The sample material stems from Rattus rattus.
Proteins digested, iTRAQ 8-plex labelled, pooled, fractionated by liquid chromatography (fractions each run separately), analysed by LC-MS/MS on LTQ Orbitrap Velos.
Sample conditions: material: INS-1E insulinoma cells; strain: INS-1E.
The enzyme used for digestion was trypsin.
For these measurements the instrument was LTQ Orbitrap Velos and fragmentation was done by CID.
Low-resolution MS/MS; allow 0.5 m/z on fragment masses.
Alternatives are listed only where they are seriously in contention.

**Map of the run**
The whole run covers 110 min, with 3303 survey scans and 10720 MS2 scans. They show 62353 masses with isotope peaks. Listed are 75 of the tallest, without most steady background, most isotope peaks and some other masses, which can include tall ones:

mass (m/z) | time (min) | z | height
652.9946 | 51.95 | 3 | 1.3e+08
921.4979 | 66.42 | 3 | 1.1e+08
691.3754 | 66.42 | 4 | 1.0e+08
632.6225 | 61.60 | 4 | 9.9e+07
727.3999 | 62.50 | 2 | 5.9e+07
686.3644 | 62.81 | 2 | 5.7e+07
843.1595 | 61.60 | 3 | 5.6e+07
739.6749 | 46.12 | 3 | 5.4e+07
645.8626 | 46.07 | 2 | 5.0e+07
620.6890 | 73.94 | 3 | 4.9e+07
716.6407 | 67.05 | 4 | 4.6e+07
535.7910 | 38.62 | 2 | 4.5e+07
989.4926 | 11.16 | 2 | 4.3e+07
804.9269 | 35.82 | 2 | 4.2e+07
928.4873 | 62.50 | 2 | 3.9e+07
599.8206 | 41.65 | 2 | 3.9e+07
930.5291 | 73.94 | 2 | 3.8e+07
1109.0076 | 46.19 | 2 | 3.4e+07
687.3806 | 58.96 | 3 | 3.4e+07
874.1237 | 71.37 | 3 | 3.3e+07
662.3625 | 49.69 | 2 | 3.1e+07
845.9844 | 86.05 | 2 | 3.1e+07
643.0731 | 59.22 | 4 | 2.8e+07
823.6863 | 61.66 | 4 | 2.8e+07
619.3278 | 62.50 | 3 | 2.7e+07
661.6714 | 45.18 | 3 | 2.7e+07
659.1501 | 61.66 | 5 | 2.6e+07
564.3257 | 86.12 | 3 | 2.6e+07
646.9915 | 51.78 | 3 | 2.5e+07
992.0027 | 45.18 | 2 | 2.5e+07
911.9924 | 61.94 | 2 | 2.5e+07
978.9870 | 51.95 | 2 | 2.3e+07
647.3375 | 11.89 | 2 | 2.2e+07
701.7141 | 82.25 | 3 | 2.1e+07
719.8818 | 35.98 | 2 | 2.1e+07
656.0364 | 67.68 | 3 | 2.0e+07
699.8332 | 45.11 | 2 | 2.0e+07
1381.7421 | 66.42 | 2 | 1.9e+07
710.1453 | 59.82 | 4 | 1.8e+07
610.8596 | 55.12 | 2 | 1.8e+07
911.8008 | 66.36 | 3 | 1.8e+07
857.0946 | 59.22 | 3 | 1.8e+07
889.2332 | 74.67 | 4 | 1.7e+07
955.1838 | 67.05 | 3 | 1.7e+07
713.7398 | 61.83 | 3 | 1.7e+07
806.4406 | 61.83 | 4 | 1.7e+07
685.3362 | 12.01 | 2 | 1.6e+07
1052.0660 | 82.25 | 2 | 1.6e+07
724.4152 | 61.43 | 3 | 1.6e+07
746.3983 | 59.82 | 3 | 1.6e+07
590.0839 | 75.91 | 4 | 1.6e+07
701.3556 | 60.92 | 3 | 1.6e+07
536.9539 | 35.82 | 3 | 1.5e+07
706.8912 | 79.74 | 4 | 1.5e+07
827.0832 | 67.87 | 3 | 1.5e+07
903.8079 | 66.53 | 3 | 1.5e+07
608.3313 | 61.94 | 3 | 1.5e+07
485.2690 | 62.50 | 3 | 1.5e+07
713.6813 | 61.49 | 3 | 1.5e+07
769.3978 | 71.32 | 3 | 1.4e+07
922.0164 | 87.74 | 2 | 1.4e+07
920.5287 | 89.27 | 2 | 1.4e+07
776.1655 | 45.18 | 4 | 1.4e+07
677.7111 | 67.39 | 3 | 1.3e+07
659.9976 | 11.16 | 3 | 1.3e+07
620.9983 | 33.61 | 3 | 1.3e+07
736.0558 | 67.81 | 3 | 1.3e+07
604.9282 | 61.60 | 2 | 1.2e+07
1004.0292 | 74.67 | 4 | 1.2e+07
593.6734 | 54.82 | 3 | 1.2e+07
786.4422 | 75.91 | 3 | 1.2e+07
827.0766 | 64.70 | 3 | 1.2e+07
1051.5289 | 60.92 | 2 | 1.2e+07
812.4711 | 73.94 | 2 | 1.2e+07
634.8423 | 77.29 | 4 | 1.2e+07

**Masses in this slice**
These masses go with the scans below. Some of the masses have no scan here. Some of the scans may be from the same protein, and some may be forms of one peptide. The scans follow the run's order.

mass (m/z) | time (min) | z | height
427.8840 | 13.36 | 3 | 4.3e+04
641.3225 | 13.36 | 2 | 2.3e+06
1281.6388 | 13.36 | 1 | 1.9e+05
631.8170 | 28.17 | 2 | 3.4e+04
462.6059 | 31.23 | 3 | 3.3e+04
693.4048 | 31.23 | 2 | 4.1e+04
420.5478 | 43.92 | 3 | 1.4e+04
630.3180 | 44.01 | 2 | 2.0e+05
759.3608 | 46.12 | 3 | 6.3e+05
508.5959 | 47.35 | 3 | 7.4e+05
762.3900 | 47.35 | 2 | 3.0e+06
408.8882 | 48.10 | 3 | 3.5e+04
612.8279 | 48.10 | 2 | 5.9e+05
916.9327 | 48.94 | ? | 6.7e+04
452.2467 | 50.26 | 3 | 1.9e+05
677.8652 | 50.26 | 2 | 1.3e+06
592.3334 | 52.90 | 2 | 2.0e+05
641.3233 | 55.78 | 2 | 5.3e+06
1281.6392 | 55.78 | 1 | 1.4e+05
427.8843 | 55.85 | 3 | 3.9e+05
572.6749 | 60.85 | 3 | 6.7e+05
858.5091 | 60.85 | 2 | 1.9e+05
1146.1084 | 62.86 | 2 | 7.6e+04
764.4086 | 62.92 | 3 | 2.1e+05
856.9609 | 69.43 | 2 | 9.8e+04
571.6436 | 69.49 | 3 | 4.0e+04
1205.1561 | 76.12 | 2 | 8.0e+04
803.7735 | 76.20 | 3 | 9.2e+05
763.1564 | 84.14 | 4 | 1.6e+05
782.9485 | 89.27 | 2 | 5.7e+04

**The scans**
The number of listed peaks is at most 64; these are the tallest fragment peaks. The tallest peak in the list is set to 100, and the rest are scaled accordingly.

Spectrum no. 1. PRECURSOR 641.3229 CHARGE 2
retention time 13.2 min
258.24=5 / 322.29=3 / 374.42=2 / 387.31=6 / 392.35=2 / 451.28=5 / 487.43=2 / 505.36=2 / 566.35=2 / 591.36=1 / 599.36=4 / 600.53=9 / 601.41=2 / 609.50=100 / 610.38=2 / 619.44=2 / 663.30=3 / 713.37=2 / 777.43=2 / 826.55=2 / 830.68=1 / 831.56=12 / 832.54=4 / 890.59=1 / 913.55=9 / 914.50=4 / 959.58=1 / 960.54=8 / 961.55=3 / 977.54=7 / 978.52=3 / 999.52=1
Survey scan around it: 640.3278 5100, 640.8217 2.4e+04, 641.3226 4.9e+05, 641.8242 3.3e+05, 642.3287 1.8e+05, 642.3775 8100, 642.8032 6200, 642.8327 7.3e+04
Labelled peaks: 322.29 [y2 +M[Oxidation]R]; 451.28 [y3 +E]; 663.30 [y5 +PD]; 777.43 [y6 +N]; 392.35 [b1 +[iTRAQ8plex]-S]; 505.36 [b2 +L]; 619.44 [b3 +N]; 831.56 [b5 +PD]; 960.54 [b6 +E]; 487.43 [b2-H2O]; 832.54 [b5 13C]; 961.55 [b6 13C]
Likeliest peptide: [iTRAQ8plex]-SLNPDEM[Oxidation]R 0.99

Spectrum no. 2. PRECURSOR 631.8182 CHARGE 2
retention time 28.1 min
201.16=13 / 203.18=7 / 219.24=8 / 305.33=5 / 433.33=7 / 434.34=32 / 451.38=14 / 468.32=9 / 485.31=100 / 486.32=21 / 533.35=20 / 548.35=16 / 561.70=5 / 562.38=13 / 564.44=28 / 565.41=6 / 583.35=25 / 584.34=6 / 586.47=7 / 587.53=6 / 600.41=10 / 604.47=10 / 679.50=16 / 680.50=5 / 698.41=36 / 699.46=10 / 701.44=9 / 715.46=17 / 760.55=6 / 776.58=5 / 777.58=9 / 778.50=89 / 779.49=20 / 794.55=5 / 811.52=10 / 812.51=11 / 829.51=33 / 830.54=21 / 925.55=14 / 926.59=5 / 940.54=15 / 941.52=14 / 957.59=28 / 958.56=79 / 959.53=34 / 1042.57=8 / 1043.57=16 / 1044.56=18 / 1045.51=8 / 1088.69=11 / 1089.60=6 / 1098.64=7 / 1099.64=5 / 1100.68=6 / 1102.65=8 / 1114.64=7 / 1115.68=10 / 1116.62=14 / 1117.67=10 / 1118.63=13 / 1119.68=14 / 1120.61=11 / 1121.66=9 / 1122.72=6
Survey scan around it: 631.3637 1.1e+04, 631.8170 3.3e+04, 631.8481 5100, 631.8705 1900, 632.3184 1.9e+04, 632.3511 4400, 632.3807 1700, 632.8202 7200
Labelled peaks: 485.31 [y3 +FYR]; 600.41 [y4 +D]; 701.44 [y5 +T]; 829.51 [y6 +Q]; 434.34 [b1 +[iTRAQ8plex]-E]; 562.38 [b2 +Q]; 778.50 [b4 +TD]; 925.55 [b5 +F]; 1088.69 [b6 +Y]; 468.32 [y3-NH3]; 583.35 [y4-NH3]; 760.55 [b4-H2O]; 486.32 [y3 13C]; 584.34 [y4-NH3 13C]; 779.49 [b4 13C]; 830.54 [y6 13C]; 926.59 [b5 13C]; 1089.60 [b6 13C]
Likeliest peptide: [iTRAQ8plex]-EQTDFYR 0.99

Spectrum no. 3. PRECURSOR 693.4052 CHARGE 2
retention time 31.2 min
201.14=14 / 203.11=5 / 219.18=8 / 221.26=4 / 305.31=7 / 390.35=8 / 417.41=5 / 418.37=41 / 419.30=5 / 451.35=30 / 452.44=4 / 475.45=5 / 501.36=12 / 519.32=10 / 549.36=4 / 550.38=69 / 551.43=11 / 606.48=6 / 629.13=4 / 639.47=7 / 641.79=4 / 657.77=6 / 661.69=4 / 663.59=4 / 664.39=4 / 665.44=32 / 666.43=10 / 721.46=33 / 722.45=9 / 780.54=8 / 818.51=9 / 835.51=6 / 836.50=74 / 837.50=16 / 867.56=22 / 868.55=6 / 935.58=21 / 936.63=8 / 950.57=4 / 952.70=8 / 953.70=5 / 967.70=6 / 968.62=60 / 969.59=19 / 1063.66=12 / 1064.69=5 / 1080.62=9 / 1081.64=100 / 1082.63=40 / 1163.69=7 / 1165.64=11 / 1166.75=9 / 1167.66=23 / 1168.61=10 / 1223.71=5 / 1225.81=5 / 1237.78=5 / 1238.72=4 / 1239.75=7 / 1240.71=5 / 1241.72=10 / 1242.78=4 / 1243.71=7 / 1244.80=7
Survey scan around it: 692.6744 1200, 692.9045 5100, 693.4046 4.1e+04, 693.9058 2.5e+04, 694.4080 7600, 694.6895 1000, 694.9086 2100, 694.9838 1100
Labelled peaks: 451.35 [y1 +K[iTRAQ8plex]]; 550.38 [y2 +V]; 665.44 [y3 +D]; 780.54 [y4 +D]; 867.56 [y5 +S]; 968.62 [y6 +T]; 418.37 [b1 +[iTRAQ8plex]-L]; 519.32 [b2 +T]; 606.48 [b3 +S]; 721.46 [b4 +D]; 836.50 [b5 +D]; 935.58 [b6 +V]; 950.57 [y6-H2O]; 501.36 [b2-H2O]; 818.51 [b5-H2O]; 390.35 [a1]; 419.30 [b1 13C]; 452.44 [y1 13C]; 551.43 [y2 13C]; 666.43 [y3 13C]; 722.45 [b4 13C]; 837.50 [b5 13C]; 868.55 [y5 13C]; 936.63 [b6 13C]; 969.59 [y6 13C]
Likeliest peptide: [iTRAQ8plex]-LTSDDVK[iTRAQ8plex] 0.99

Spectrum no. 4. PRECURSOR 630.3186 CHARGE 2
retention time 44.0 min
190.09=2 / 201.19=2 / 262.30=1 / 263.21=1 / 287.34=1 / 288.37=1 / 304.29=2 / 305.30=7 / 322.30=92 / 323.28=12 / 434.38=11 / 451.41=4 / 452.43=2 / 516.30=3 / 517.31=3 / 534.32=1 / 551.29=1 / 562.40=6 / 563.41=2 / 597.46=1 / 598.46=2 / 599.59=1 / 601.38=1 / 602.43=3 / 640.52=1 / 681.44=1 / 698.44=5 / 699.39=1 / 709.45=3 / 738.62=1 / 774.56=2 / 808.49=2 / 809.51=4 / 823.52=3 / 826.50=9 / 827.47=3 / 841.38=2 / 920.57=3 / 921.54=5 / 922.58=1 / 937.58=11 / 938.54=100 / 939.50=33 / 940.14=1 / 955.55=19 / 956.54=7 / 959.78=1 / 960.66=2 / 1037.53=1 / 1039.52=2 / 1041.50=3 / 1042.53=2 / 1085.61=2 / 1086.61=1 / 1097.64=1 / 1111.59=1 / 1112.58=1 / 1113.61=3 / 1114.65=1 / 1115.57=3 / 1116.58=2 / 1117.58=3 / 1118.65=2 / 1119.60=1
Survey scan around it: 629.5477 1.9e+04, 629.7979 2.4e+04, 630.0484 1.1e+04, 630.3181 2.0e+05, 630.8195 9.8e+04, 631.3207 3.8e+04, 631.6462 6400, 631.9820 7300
Labelled peaks: 322.30 [y2 +FR]; 698.44 [y5 +FND]; 826.50 [y6 +Q]; 434.38 [b1 +[iTRAQ8plex]-E]; 562.40 [b2 +Q]; 709.45 [b3 +F]; 823.52 [b4 +N]; 938.54 [b5 +D]; 304.29 [y2-H2O]; 305.30 [y2-NH3]; 809.51 [y6-NH3]; 920.57 [b5-H2O]; 921.54 [b5-NH3]; 563.41 [b2 13C]; 699.39 [y5 13C]; 827.47 [y6 13C]; 922.58 [b5-NH3 13C]; 939.50 [b5 13C]
Likeliest peptide: [iTRAQ8plex]-EQFNDFR 0.99

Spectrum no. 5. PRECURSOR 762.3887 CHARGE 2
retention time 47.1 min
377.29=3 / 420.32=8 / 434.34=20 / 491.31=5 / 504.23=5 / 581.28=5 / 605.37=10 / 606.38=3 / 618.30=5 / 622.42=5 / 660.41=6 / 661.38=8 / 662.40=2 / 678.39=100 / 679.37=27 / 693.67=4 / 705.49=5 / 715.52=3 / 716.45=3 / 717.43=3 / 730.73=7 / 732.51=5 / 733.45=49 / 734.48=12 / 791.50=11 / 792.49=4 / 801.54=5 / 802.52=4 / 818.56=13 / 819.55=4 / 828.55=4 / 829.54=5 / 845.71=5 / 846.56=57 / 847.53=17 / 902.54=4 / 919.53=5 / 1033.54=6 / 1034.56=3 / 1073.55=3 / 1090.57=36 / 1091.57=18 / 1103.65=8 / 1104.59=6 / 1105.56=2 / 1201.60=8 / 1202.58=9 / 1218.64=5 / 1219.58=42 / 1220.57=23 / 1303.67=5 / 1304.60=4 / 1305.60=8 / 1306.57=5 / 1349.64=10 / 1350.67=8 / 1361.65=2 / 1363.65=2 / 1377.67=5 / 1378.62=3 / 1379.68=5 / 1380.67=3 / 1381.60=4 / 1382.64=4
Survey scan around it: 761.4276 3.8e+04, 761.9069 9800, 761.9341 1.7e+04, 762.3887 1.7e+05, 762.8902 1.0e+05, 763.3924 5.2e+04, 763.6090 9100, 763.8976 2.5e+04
Labelled peaks: 377.29 [y3 +SDR]; 581.28 [y5 +GF]; 678.39 [y6 +P]; 791.50 [y7 +I]; 919.53 [y8 +Q]; 1033.54 [y9 +N]; 1090.57 [y10 +G]; 434.34 [b1 +[iTRAQ8plex]-E]; 491.31 [b2 +G]; 605.37 [b3 +N]; 733.45 [b4 +Q]; 846.56 [b5 +I]; 1349.64 [b10]; 660.41 [y6-H2O]; 661.38 [y6-NH3]; 902.54 [y8-NH3]; 1073.55 [y10-NH3]; 715.52 [b4-H2O]; 716.45 [b4-NH3]; 828.55 [b5-H2O]; 829.54 [b5-NH3]; 705.49 [a4]; 818.56 [a5]; 606.38 [b3 13C]; 662.40 [y6-NH3 13C]; 679.37 [y6 13C]; 734.48 [b4 13C]; 792.49 [y7 13C]; 847.53 [b5 13C]; 1034.56 [y9 13C]; 1091.57 [y10 13C]; 1350.67 [b10 13C]
Likeliest peptide: [iTRAQ8plex]-EGNQIPGFSDR 0.99

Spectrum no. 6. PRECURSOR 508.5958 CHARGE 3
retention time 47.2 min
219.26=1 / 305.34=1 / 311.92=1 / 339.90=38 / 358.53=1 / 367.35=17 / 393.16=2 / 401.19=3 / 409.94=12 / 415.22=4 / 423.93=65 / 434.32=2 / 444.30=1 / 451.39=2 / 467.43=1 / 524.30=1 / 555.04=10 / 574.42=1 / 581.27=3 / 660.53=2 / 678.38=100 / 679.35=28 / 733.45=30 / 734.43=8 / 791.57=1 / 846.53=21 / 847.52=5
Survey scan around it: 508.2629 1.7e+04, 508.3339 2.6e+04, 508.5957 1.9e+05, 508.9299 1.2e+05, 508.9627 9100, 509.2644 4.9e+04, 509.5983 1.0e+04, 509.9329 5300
The same neutral mass as scan 5, at another charge and at about the same time. Shared peaks include scan 5's b1, b4, b5, y5 and y6.
Labelled peaks: 524.30 [y4]; 581.27 [y5 +G]; 678.38 [y6 +P]; 339.90 [y6++]; 434.32 [b1 +[iTRAQ8plex]-E]; 733.45 [b4 +GNQ]; 367.35 [b4++]; 846.53 [b5 +I]; 423.93 [b5++]; 451.39 [y8-H2O++]; 679.35 [y6 13C]; 734.43 [b4 13C]; 847.52 [b5 13C]
Likeliest peptide: [iTRAQ8plex]-EGNQIPGFSDR 0.99

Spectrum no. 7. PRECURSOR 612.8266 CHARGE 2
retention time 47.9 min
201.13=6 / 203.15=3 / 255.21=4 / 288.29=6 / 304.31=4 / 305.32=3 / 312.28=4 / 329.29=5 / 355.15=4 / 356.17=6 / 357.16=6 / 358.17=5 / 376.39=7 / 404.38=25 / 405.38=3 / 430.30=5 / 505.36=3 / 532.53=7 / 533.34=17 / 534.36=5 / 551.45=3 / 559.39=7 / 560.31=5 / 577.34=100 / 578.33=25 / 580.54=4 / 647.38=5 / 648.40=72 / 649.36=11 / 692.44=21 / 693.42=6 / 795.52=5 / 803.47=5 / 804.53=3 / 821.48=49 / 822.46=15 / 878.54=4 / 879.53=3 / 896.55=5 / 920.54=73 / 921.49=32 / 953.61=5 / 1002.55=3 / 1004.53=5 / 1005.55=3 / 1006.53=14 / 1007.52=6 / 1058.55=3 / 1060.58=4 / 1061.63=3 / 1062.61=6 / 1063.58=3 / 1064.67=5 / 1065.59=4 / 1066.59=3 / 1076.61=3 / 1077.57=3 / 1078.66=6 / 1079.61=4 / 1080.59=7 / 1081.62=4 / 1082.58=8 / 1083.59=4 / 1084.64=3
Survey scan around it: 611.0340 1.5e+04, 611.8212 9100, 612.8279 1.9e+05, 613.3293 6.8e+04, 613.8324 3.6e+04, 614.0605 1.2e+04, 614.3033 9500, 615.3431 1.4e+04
Labelled peaks: 329.29 [y3 +GPR]; 430.30 [y4 +T]; 577.34 [y5 +F]; 692.44 [y6 +D]; 821.48 [y7 +E]; 404.38 [b1 +[iTRAQ8plex]-V]; 533.34 [b2 +E]; 648.40 [b3 +D]; 795.52 [b4 +F]; 896.55 [b5 +T]; 953.61 [b6 +G]; 255.21 [y2-NH3]; 312.28 [y3-NH3]; 559.39 [y5-H2O]; 803.47 [y7-H2O]; 878.54 [b5-H2O]; 376.39 [a1]; 505.36 [a2]; 405.38 [b1 13C]; 534.36 [b2 13C]; 578.33 [y5 13C]; 649.36 [b3 13C]; 693.42 [y6 13C]; 804.53 [y7-H2O 13C]; 822.46 [y7 13C]; 879.53 [b5-H2O 13C]
Likeliest peptide: [iTRAQ8plex]-VEDFTGPR 0.99

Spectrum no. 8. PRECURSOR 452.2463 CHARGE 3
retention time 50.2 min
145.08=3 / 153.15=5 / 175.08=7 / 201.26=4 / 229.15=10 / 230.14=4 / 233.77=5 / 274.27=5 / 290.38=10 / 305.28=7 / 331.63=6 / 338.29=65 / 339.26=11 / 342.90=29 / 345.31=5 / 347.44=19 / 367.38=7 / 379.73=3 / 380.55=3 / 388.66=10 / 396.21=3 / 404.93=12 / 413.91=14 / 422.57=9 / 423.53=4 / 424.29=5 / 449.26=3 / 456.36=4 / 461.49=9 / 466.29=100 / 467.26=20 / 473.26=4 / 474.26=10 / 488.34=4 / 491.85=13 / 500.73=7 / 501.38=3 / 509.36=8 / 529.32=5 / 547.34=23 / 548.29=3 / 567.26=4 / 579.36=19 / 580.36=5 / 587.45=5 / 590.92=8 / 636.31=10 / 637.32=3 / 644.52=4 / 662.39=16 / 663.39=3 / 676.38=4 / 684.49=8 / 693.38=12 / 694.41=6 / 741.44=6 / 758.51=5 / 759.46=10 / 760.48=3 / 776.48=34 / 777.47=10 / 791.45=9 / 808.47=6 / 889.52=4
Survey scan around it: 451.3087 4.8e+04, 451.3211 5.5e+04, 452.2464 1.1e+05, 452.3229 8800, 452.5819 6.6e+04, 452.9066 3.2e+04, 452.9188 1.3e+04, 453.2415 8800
Labelled peaks: 175.08 [y1 +R]; 338.29 [y2 +Y]; 466.29 [y3 +Q]; 579.36 [y4 +L]; 290.38 [y4++]; 693.38 [y5 +N]; 347.44 [y5++]; 808.47 [y6 +D]; 404.93 [y6++]; 461.49 [y7++ +L]; 547.34 [b2 +[iTRAQ8plex]-EL]; 662.39 [b3 +D]; 776.48 [b4 +N]; 388.66 [b4++]; 889.52 [b5 +L]; 509.36 [b6++ +Q]; 590.92 [b7++ +Y]; 449.26 [y3-NH3]; 676.38 [y5-NH3]; 529.32 [b2-H2O]; 759.46 [b4-NH3]; 467.26 [y3 13C]; 548.29 [b2 13C]; 580.36 [y4 13C]; 663.39 [b3 13C]; 694.41 [y5 13C]; 760.48 [b4-NH3 13C]; 777.47 [b4 13C]
Likeliest peptide: [iTRAQ8plex]-ELDNLQYR 0.99

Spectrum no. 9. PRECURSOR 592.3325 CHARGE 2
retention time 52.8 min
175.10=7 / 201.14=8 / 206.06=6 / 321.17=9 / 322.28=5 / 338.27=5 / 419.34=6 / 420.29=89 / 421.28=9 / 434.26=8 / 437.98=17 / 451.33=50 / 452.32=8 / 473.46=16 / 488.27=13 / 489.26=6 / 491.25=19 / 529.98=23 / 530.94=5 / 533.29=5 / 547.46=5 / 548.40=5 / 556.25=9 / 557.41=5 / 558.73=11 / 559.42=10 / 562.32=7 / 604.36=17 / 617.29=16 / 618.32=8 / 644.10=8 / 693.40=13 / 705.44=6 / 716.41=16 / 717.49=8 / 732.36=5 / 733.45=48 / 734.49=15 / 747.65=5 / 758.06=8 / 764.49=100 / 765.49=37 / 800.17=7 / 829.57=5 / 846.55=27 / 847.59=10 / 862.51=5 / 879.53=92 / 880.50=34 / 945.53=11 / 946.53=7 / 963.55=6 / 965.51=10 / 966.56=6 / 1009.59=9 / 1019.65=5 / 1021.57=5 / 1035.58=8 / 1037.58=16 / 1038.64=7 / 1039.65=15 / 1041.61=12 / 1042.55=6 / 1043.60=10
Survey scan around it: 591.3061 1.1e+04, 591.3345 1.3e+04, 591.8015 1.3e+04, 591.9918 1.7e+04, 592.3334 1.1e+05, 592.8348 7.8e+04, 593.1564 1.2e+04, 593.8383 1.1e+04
Labelled peaks: 175.10 [y1 +R]; 338.27 [y2 +Y]; 451.33 [y3 +L]; 693.40 [y5 +IE]; 764.49 [y6 +A]; 420.29 [b1 +[iTRAQ8plex]-D]; 491.25 [b2 +A]; 604.36 [b3 +I]; 733.45 [b4 +E]; 846.55 [b5 +L]; 1009.59 [b6 +Y]; 321.17 [y2-NH3]; 434.26 [y3-NH3]; 562.32 [y4-H2O]; 705.44 [a4]; 421.28 [b1 13C]; 452.32 [y3 13C]; 734.49 [b4 13C]; 765.49 [y6 13C]; 847.59 [b5 13C]
Likeliest peptide: [iTRAQ8plex]-DAIELYR 0.80; else [iTRAQ8plex]-DALELYR 0.20
These differ only by I and L, which have the same mass.

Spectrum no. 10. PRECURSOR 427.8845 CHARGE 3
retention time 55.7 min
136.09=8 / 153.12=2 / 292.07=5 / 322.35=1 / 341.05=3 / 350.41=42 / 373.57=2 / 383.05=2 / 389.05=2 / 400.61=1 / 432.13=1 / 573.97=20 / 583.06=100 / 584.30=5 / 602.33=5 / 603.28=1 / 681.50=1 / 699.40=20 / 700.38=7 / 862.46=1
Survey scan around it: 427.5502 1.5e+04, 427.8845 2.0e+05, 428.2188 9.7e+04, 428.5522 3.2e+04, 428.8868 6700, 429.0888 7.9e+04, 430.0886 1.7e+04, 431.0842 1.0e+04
Labelled peaks: 602.33 [y5]; 699.40 [y6 +P]; 350.41 [y6++]; 862.46 [y7 +Y]; 583.06 [b7++]; 573.97 [b7-H2O++]; 136.09 [immonium Y]; 603.28 [y5 13C]; 700.38 [y6 13C]
Likeliest peptide: [iTRAQ8plex]-DYPFHAEV 0.90

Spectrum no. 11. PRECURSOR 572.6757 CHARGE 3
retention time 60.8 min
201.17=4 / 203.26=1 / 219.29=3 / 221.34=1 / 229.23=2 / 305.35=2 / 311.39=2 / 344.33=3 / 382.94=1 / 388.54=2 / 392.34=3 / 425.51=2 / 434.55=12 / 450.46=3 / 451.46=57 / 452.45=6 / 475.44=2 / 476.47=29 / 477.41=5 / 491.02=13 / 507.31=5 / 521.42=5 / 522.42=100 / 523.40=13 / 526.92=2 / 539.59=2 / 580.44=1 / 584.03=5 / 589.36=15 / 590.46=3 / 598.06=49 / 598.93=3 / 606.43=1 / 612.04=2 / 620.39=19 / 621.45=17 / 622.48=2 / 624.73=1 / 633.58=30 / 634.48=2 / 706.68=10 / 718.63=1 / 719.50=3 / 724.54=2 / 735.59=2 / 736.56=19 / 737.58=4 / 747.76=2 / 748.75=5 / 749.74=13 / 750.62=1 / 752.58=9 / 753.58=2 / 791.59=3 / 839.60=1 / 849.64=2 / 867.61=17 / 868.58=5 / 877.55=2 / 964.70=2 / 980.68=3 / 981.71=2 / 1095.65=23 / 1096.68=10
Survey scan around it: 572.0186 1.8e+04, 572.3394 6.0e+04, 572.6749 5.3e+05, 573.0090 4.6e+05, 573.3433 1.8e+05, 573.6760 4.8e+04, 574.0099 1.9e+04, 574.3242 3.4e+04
Labelled peaks: 451.46 [y1 +K[iTRAQ8plex]]; 522.42 [y2 +A]; 621.45 [y3 +V]; 868.58 [b5]; 1095.65 [b7 +LN]; 598.06 [b8++ +V]; 633.58 [b9++ +A]; 452.45 [y1 13C]; 523.40 [y2 13C]; 622.48 [y3 13C]; 1096.68 [b7 13C]
Likeliest peptide: [iTRAQ8plex]-VTYAELNVAK[iTRAQ8plex] 0.99

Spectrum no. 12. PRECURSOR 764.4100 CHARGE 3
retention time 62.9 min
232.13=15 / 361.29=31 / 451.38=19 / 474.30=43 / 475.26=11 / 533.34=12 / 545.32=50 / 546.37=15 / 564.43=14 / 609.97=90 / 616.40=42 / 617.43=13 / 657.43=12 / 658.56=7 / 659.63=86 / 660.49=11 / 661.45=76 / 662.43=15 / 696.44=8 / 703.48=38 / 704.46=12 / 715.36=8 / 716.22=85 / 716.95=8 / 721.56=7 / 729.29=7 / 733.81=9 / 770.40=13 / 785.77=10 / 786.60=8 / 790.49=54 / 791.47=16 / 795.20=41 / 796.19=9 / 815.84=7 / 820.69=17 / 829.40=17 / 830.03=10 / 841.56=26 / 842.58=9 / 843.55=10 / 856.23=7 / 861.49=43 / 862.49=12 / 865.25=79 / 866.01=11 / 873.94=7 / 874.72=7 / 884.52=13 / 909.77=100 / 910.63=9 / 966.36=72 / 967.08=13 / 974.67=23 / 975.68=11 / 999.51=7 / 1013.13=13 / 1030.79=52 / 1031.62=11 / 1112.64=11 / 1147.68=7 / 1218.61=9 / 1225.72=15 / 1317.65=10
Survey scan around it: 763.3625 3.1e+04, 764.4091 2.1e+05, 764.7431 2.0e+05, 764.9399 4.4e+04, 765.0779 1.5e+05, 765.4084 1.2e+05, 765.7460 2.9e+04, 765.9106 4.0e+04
Labelled peaks: 232.13 [y2 +GR]; 361.29 [y3 +E]; 474.30 [y4 +L]; 545.32 [y5 +A]; 616.40 [y6 +A]; 703.48 [y7 +S]; 790.49 [y8 +S]; 861.49 [y9 +A]; 974.67 [y10 +L]; 815.84 [y17++]; 533.34 [b2 +[iTRAQ8plex]-DL]; 661.45 [b3 +Q]; 1147.68 [b8]; 1218.61 [b9 +A]; 609.97 [b9++]; 1317.65 [b10 +V]; 659.63 [b10++]; 716.22 [b11++ +L]; 795.20 [b13++ +AS]; 873.94 [b15++ +SA]; 909.77 [b16++ +A]; 966.36 [b17++ +L]; 1030.79 [b18++ +E]; 843.55 [y9-H2O]; 865.25 [b15-H2O++]; 475.26 [y4 13C]; 546.37 [y5 13C]; 617.43 [y6 13C]; 662.43 [b3 13C]; 704.46 [y7 13C]; 791.47 [y8 13C]; 862.49 [y9 13C]; 975.68 [y10 13C]
Likeliest peptide: [iTRAQ8plex]-DLQPSSSQAVLASSAALEGR 0.99

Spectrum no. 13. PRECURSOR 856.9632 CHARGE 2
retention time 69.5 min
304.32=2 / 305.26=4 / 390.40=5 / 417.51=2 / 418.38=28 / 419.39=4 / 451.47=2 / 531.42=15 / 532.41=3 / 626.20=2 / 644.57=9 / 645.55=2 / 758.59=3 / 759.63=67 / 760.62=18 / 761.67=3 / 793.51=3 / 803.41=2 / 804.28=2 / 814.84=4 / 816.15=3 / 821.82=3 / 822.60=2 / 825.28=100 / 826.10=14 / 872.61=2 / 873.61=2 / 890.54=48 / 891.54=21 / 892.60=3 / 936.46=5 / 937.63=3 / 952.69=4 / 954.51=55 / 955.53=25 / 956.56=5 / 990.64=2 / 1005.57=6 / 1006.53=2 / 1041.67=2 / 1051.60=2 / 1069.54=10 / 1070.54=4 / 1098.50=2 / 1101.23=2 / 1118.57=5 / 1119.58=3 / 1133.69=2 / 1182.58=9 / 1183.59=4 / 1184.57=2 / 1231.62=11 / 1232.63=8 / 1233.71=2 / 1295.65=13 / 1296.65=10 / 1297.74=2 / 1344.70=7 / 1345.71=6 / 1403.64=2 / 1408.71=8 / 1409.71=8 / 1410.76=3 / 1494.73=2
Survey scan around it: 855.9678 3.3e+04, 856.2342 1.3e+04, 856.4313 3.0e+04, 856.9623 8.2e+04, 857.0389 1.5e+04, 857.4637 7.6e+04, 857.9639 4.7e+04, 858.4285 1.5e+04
Labelled peaks: 954.51 [y8]; 1069.54 [y9 +D]; 1182.58 [y10 +L]; 1295.65 [y11 +I]; 418.38 [b1 +[iTRAQ8plex]-I]; 531.42 [b2 +I]; 644.57 [b3 +L]; 759.63 [b4 +D]; 936.46 [y8-H2O]; 390.40 [a1]; 419.39 [b1 13C]; 532.41 [b2 13C]; 645.55 [b3 13C]; 760.62 [b4 13C]; 937.63 [y8-H2O 13C]; 955.53 [y8 13C]; 1070.54 [y9 13C]; 1183.59 [y10 13C]; 1296.65 [y11 13C]
Likeliest peptide: [iTRAQ8plex]-IILDPM[Oxidation]TFSEAR 0.90

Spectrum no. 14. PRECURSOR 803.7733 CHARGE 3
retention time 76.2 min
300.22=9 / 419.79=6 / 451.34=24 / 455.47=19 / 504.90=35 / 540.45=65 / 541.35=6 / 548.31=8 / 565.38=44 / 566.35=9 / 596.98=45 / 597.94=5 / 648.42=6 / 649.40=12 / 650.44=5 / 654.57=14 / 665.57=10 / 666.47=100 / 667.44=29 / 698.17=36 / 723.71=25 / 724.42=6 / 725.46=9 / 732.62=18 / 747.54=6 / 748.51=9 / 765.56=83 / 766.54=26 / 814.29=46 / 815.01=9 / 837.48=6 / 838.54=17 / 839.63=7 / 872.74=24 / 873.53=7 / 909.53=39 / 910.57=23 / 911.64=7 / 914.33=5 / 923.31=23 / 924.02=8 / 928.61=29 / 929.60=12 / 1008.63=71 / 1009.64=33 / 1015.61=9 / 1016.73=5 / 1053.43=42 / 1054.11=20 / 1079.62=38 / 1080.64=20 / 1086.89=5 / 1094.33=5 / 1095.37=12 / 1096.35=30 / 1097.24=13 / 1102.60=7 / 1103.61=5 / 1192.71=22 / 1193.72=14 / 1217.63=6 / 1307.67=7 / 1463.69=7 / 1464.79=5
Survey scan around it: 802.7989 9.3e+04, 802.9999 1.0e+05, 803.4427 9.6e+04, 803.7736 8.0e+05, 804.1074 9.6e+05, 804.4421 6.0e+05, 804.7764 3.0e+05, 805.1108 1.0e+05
Labelled peaks: 451.34 [y1 +K[iTRAQ8plex]]; 565.38 [y2 +N]; 666.47 [y3 +T]; 765.56 [y4 +V]; 928.61 [y5 +Y]; 1015.61 [y6 +S]; 1102.60 [y7 +S]; 1217.63 [y8 +D]; 725.46 [b3 +[iTRAQ8plex]-YQE]; 838.54 [b4 +L]; 419.79 [b4++]; 909.53 [b5 +A]; 455.47 [b5++]; 1008.63 [b6 +V]; 504.90 [b6++]; 1079.62 [b7 +A]; 540.45 [b7++]; 1192.71 [b8 +L]; 596.98 [b8++]; 1307.67 [b9 +D]; 654.57 [b9++]; 698.17 [b10++ +S]; 872.74 [b13++ +SYV]; 923.31 [b14++ +T]; 548.31 [y2-NH3]; 648.42 [y3-H2O]; 649.40 [y3-NH3]; 747.54 [y4-H2O]; 748.51 [y4-NH3]; 732.62 [b11-H2O++]; 814.29 [b12-H2O++]; 566.35 [y2 13C]; 650.44 [y3-NH3 13C]; 667.44 [y3 13C]; 766.54 [y4 13C]; 839.63 [b4 13C]; 929.60 [y5 13C]; 1009.64 [b6 13C]; 1016.73 [y6 13C]; 1080.64 [b7 13C]; 1103.61 [y7 13C]; 1193.72 [b8 13C]
Likeliest peptide: [iTRAQ8plex]-YQELAVALDSSYVTNK[iTRAQ8plex] 0.99

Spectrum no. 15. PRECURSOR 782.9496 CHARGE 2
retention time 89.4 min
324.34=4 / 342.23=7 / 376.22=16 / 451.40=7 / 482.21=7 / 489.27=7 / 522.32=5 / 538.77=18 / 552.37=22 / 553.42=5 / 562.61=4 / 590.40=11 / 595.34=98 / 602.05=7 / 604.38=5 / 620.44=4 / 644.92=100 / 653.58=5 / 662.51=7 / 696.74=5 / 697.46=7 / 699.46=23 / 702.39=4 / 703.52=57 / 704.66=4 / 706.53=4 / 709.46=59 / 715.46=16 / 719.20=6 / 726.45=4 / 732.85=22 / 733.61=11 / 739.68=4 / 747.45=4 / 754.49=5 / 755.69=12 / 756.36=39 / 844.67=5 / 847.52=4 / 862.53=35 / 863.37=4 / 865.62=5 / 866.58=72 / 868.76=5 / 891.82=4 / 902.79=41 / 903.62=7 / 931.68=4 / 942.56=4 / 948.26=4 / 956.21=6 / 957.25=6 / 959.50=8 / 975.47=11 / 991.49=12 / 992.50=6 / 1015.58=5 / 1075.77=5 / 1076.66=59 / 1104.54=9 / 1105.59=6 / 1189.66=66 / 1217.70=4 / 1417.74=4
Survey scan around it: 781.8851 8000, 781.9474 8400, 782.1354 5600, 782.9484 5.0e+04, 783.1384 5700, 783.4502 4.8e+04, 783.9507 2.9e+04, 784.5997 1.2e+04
Labelled peaks: 451.40 [y1 +K[iTRAQ8plex]]; 552.37 [y2 +T]; 715.46 [y3 +Y]; 862.53 [y4 +M[Oxidation]]; 991.49 [y5 +E]; 1104.54 [y6 +I]; 703.52 [b3 +[iTRAQ8plex]-RIE]; 697.46 [y3-H2O]; 553.42 [y2 13C]; 704.66 [b3 13C]; 863.37 [y4 13C]; 992.50 [y5 13C]; 1105.59 [y6 13C]
Likeliest peptide: [iTRAQ8plex]-RIEM[Oxidation]YTK[iTRAQ8plex] 0.90

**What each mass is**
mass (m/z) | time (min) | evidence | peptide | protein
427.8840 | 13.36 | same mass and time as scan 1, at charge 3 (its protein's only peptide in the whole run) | [iTRAQ8plex]-SLNPDEM[Oxidation]R | Kpna1 (rests on one peptide)
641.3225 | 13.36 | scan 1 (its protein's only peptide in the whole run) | [iTRAQ8plex]-SLNPDEM[Oxidation]R | Kpna1 (rests on one peptide)
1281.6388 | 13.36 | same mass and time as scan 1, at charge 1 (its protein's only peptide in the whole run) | [iTRAQ8plex]-SLNPDEM[Oxidation]R | Kpna1 (rests on one peptide)
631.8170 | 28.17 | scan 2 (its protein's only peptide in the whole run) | [iTRAQ8plex]-EQTDFYR | Chd8 (rests on one peptide)
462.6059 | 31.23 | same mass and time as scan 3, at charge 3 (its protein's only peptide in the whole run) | [iTRAQ8plex]-LTSDDVK[iTRAQ8plex] | Rps13 (rests on one peptide)
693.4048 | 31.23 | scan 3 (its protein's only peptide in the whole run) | [iTRAQ8plex]-LTSDDVK[iTRAQ8plex] | Rps13 (rests on one peptide)
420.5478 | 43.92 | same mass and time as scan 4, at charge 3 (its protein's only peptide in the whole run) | [iTRAQ8plex]-EQFNDFR | Rcn1 (rests on one peptide)
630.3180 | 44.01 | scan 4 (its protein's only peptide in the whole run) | [iTRAQ8plex]-EQFNDFR | Rcn1 (rests on one peptide)
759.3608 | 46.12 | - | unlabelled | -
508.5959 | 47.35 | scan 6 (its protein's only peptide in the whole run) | [iTRAQ8plex]-EGNQIPGFSDR | Rabl3 (rests on one peptide)
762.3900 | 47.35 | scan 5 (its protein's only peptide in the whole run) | [iTRAQ8plex]-EGNQIPGFSDR | Rabl3 (rests on one peptide)
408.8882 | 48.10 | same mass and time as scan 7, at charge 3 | [iTRAQ8plex]-VEDFTGPR | Signal peptidase complex subunit 3 (A6JPH3)
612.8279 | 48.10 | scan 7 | [iTRAQ8plex]-VEDFTGPR | Signal peptidase complex subunit 3 (A6JPH3)
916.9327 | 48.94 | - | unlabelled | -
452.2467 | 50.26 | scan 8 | [iTRAQ8plex]-ELDNLQYR | Taok1 (or a close relative)
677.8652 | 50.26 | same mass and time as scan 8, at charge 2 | [iTRAQ8plex]-ELDNLQYR | Taok1 (or a close relative)
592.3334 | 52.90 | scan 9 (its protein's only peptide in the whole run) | [iTRAQ8plex]-DAIELYR (I or L uncertain) | Wdr35 (or a close relative) (rests on one peptide)
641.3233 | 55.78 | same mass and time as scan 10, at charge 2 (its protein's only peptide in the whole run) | [iTRAQ8plex]-DYPFHAEV | Akr1b1 (rests on one peptide)
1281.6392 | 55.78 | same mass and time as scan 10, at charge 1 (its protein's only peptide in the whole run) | [iTRAQ8plex]-DYPFHAEV | Akr1b1 (rests on one peptide)
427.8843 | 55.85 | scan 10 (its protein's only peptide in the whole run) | [iTRAQ8plex]-DYPFHAEV | Akr1b1 (rests on one peptide)
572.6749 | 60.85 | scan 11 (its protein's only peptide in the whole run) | [iTRAQ8plex]-VTYAELNVAK[iTRAQ8plex] | Klrc1 (rests on one peptide)
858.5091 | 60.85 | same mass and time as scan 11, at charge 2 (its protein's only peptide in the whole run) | [iTRAQ8plex]-VTYAELNVAK[iTRAQ8plex] | Klrc1 (rests on one peptide)
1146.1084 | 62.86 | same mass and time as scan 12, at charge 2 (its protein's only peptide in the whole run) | [iTRAQ8plex]-DLQPSSSQAVLASSAALEGR | Eipr1 (rests on one peptide)
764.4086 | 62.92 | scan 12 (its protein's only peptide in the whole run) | [iTRAQ8plex]-DLQPSSSQAVLASSAALEGR | Eipr1 (rests on one peptide)
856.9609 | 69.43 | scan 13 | [iTRAQ8plex]-IILDPM[Oxidation]TFSEAR | a variant or close relative of Ctnna1
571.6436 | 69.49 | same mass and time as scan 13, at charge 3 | [iTRAQ8plex]-IILDPM[Oxidation]TFSEAR | a variant or close relative of Ctnna1
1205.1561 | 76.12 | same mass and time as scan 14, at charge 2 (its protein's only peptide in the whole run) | [iTRAQ8plex]-YQELAVALDSSYVTNK[iTRAQ8plex] | Golga2 (rests on one peptide)
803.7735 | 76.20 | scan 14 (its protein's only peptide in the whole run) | [iTRAQ8plex]-YQELAVALDSSYVTNK[iTRAQ8plex] | Golga2 (rests on one peptide)
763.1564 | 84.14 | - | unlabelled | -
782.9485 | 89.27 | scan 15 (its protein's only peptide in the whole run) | [iTRAQ8plex]-RIEM[Oxidation]YTK[iTRAQ8plex] | Sycp3 (rests on one peptide)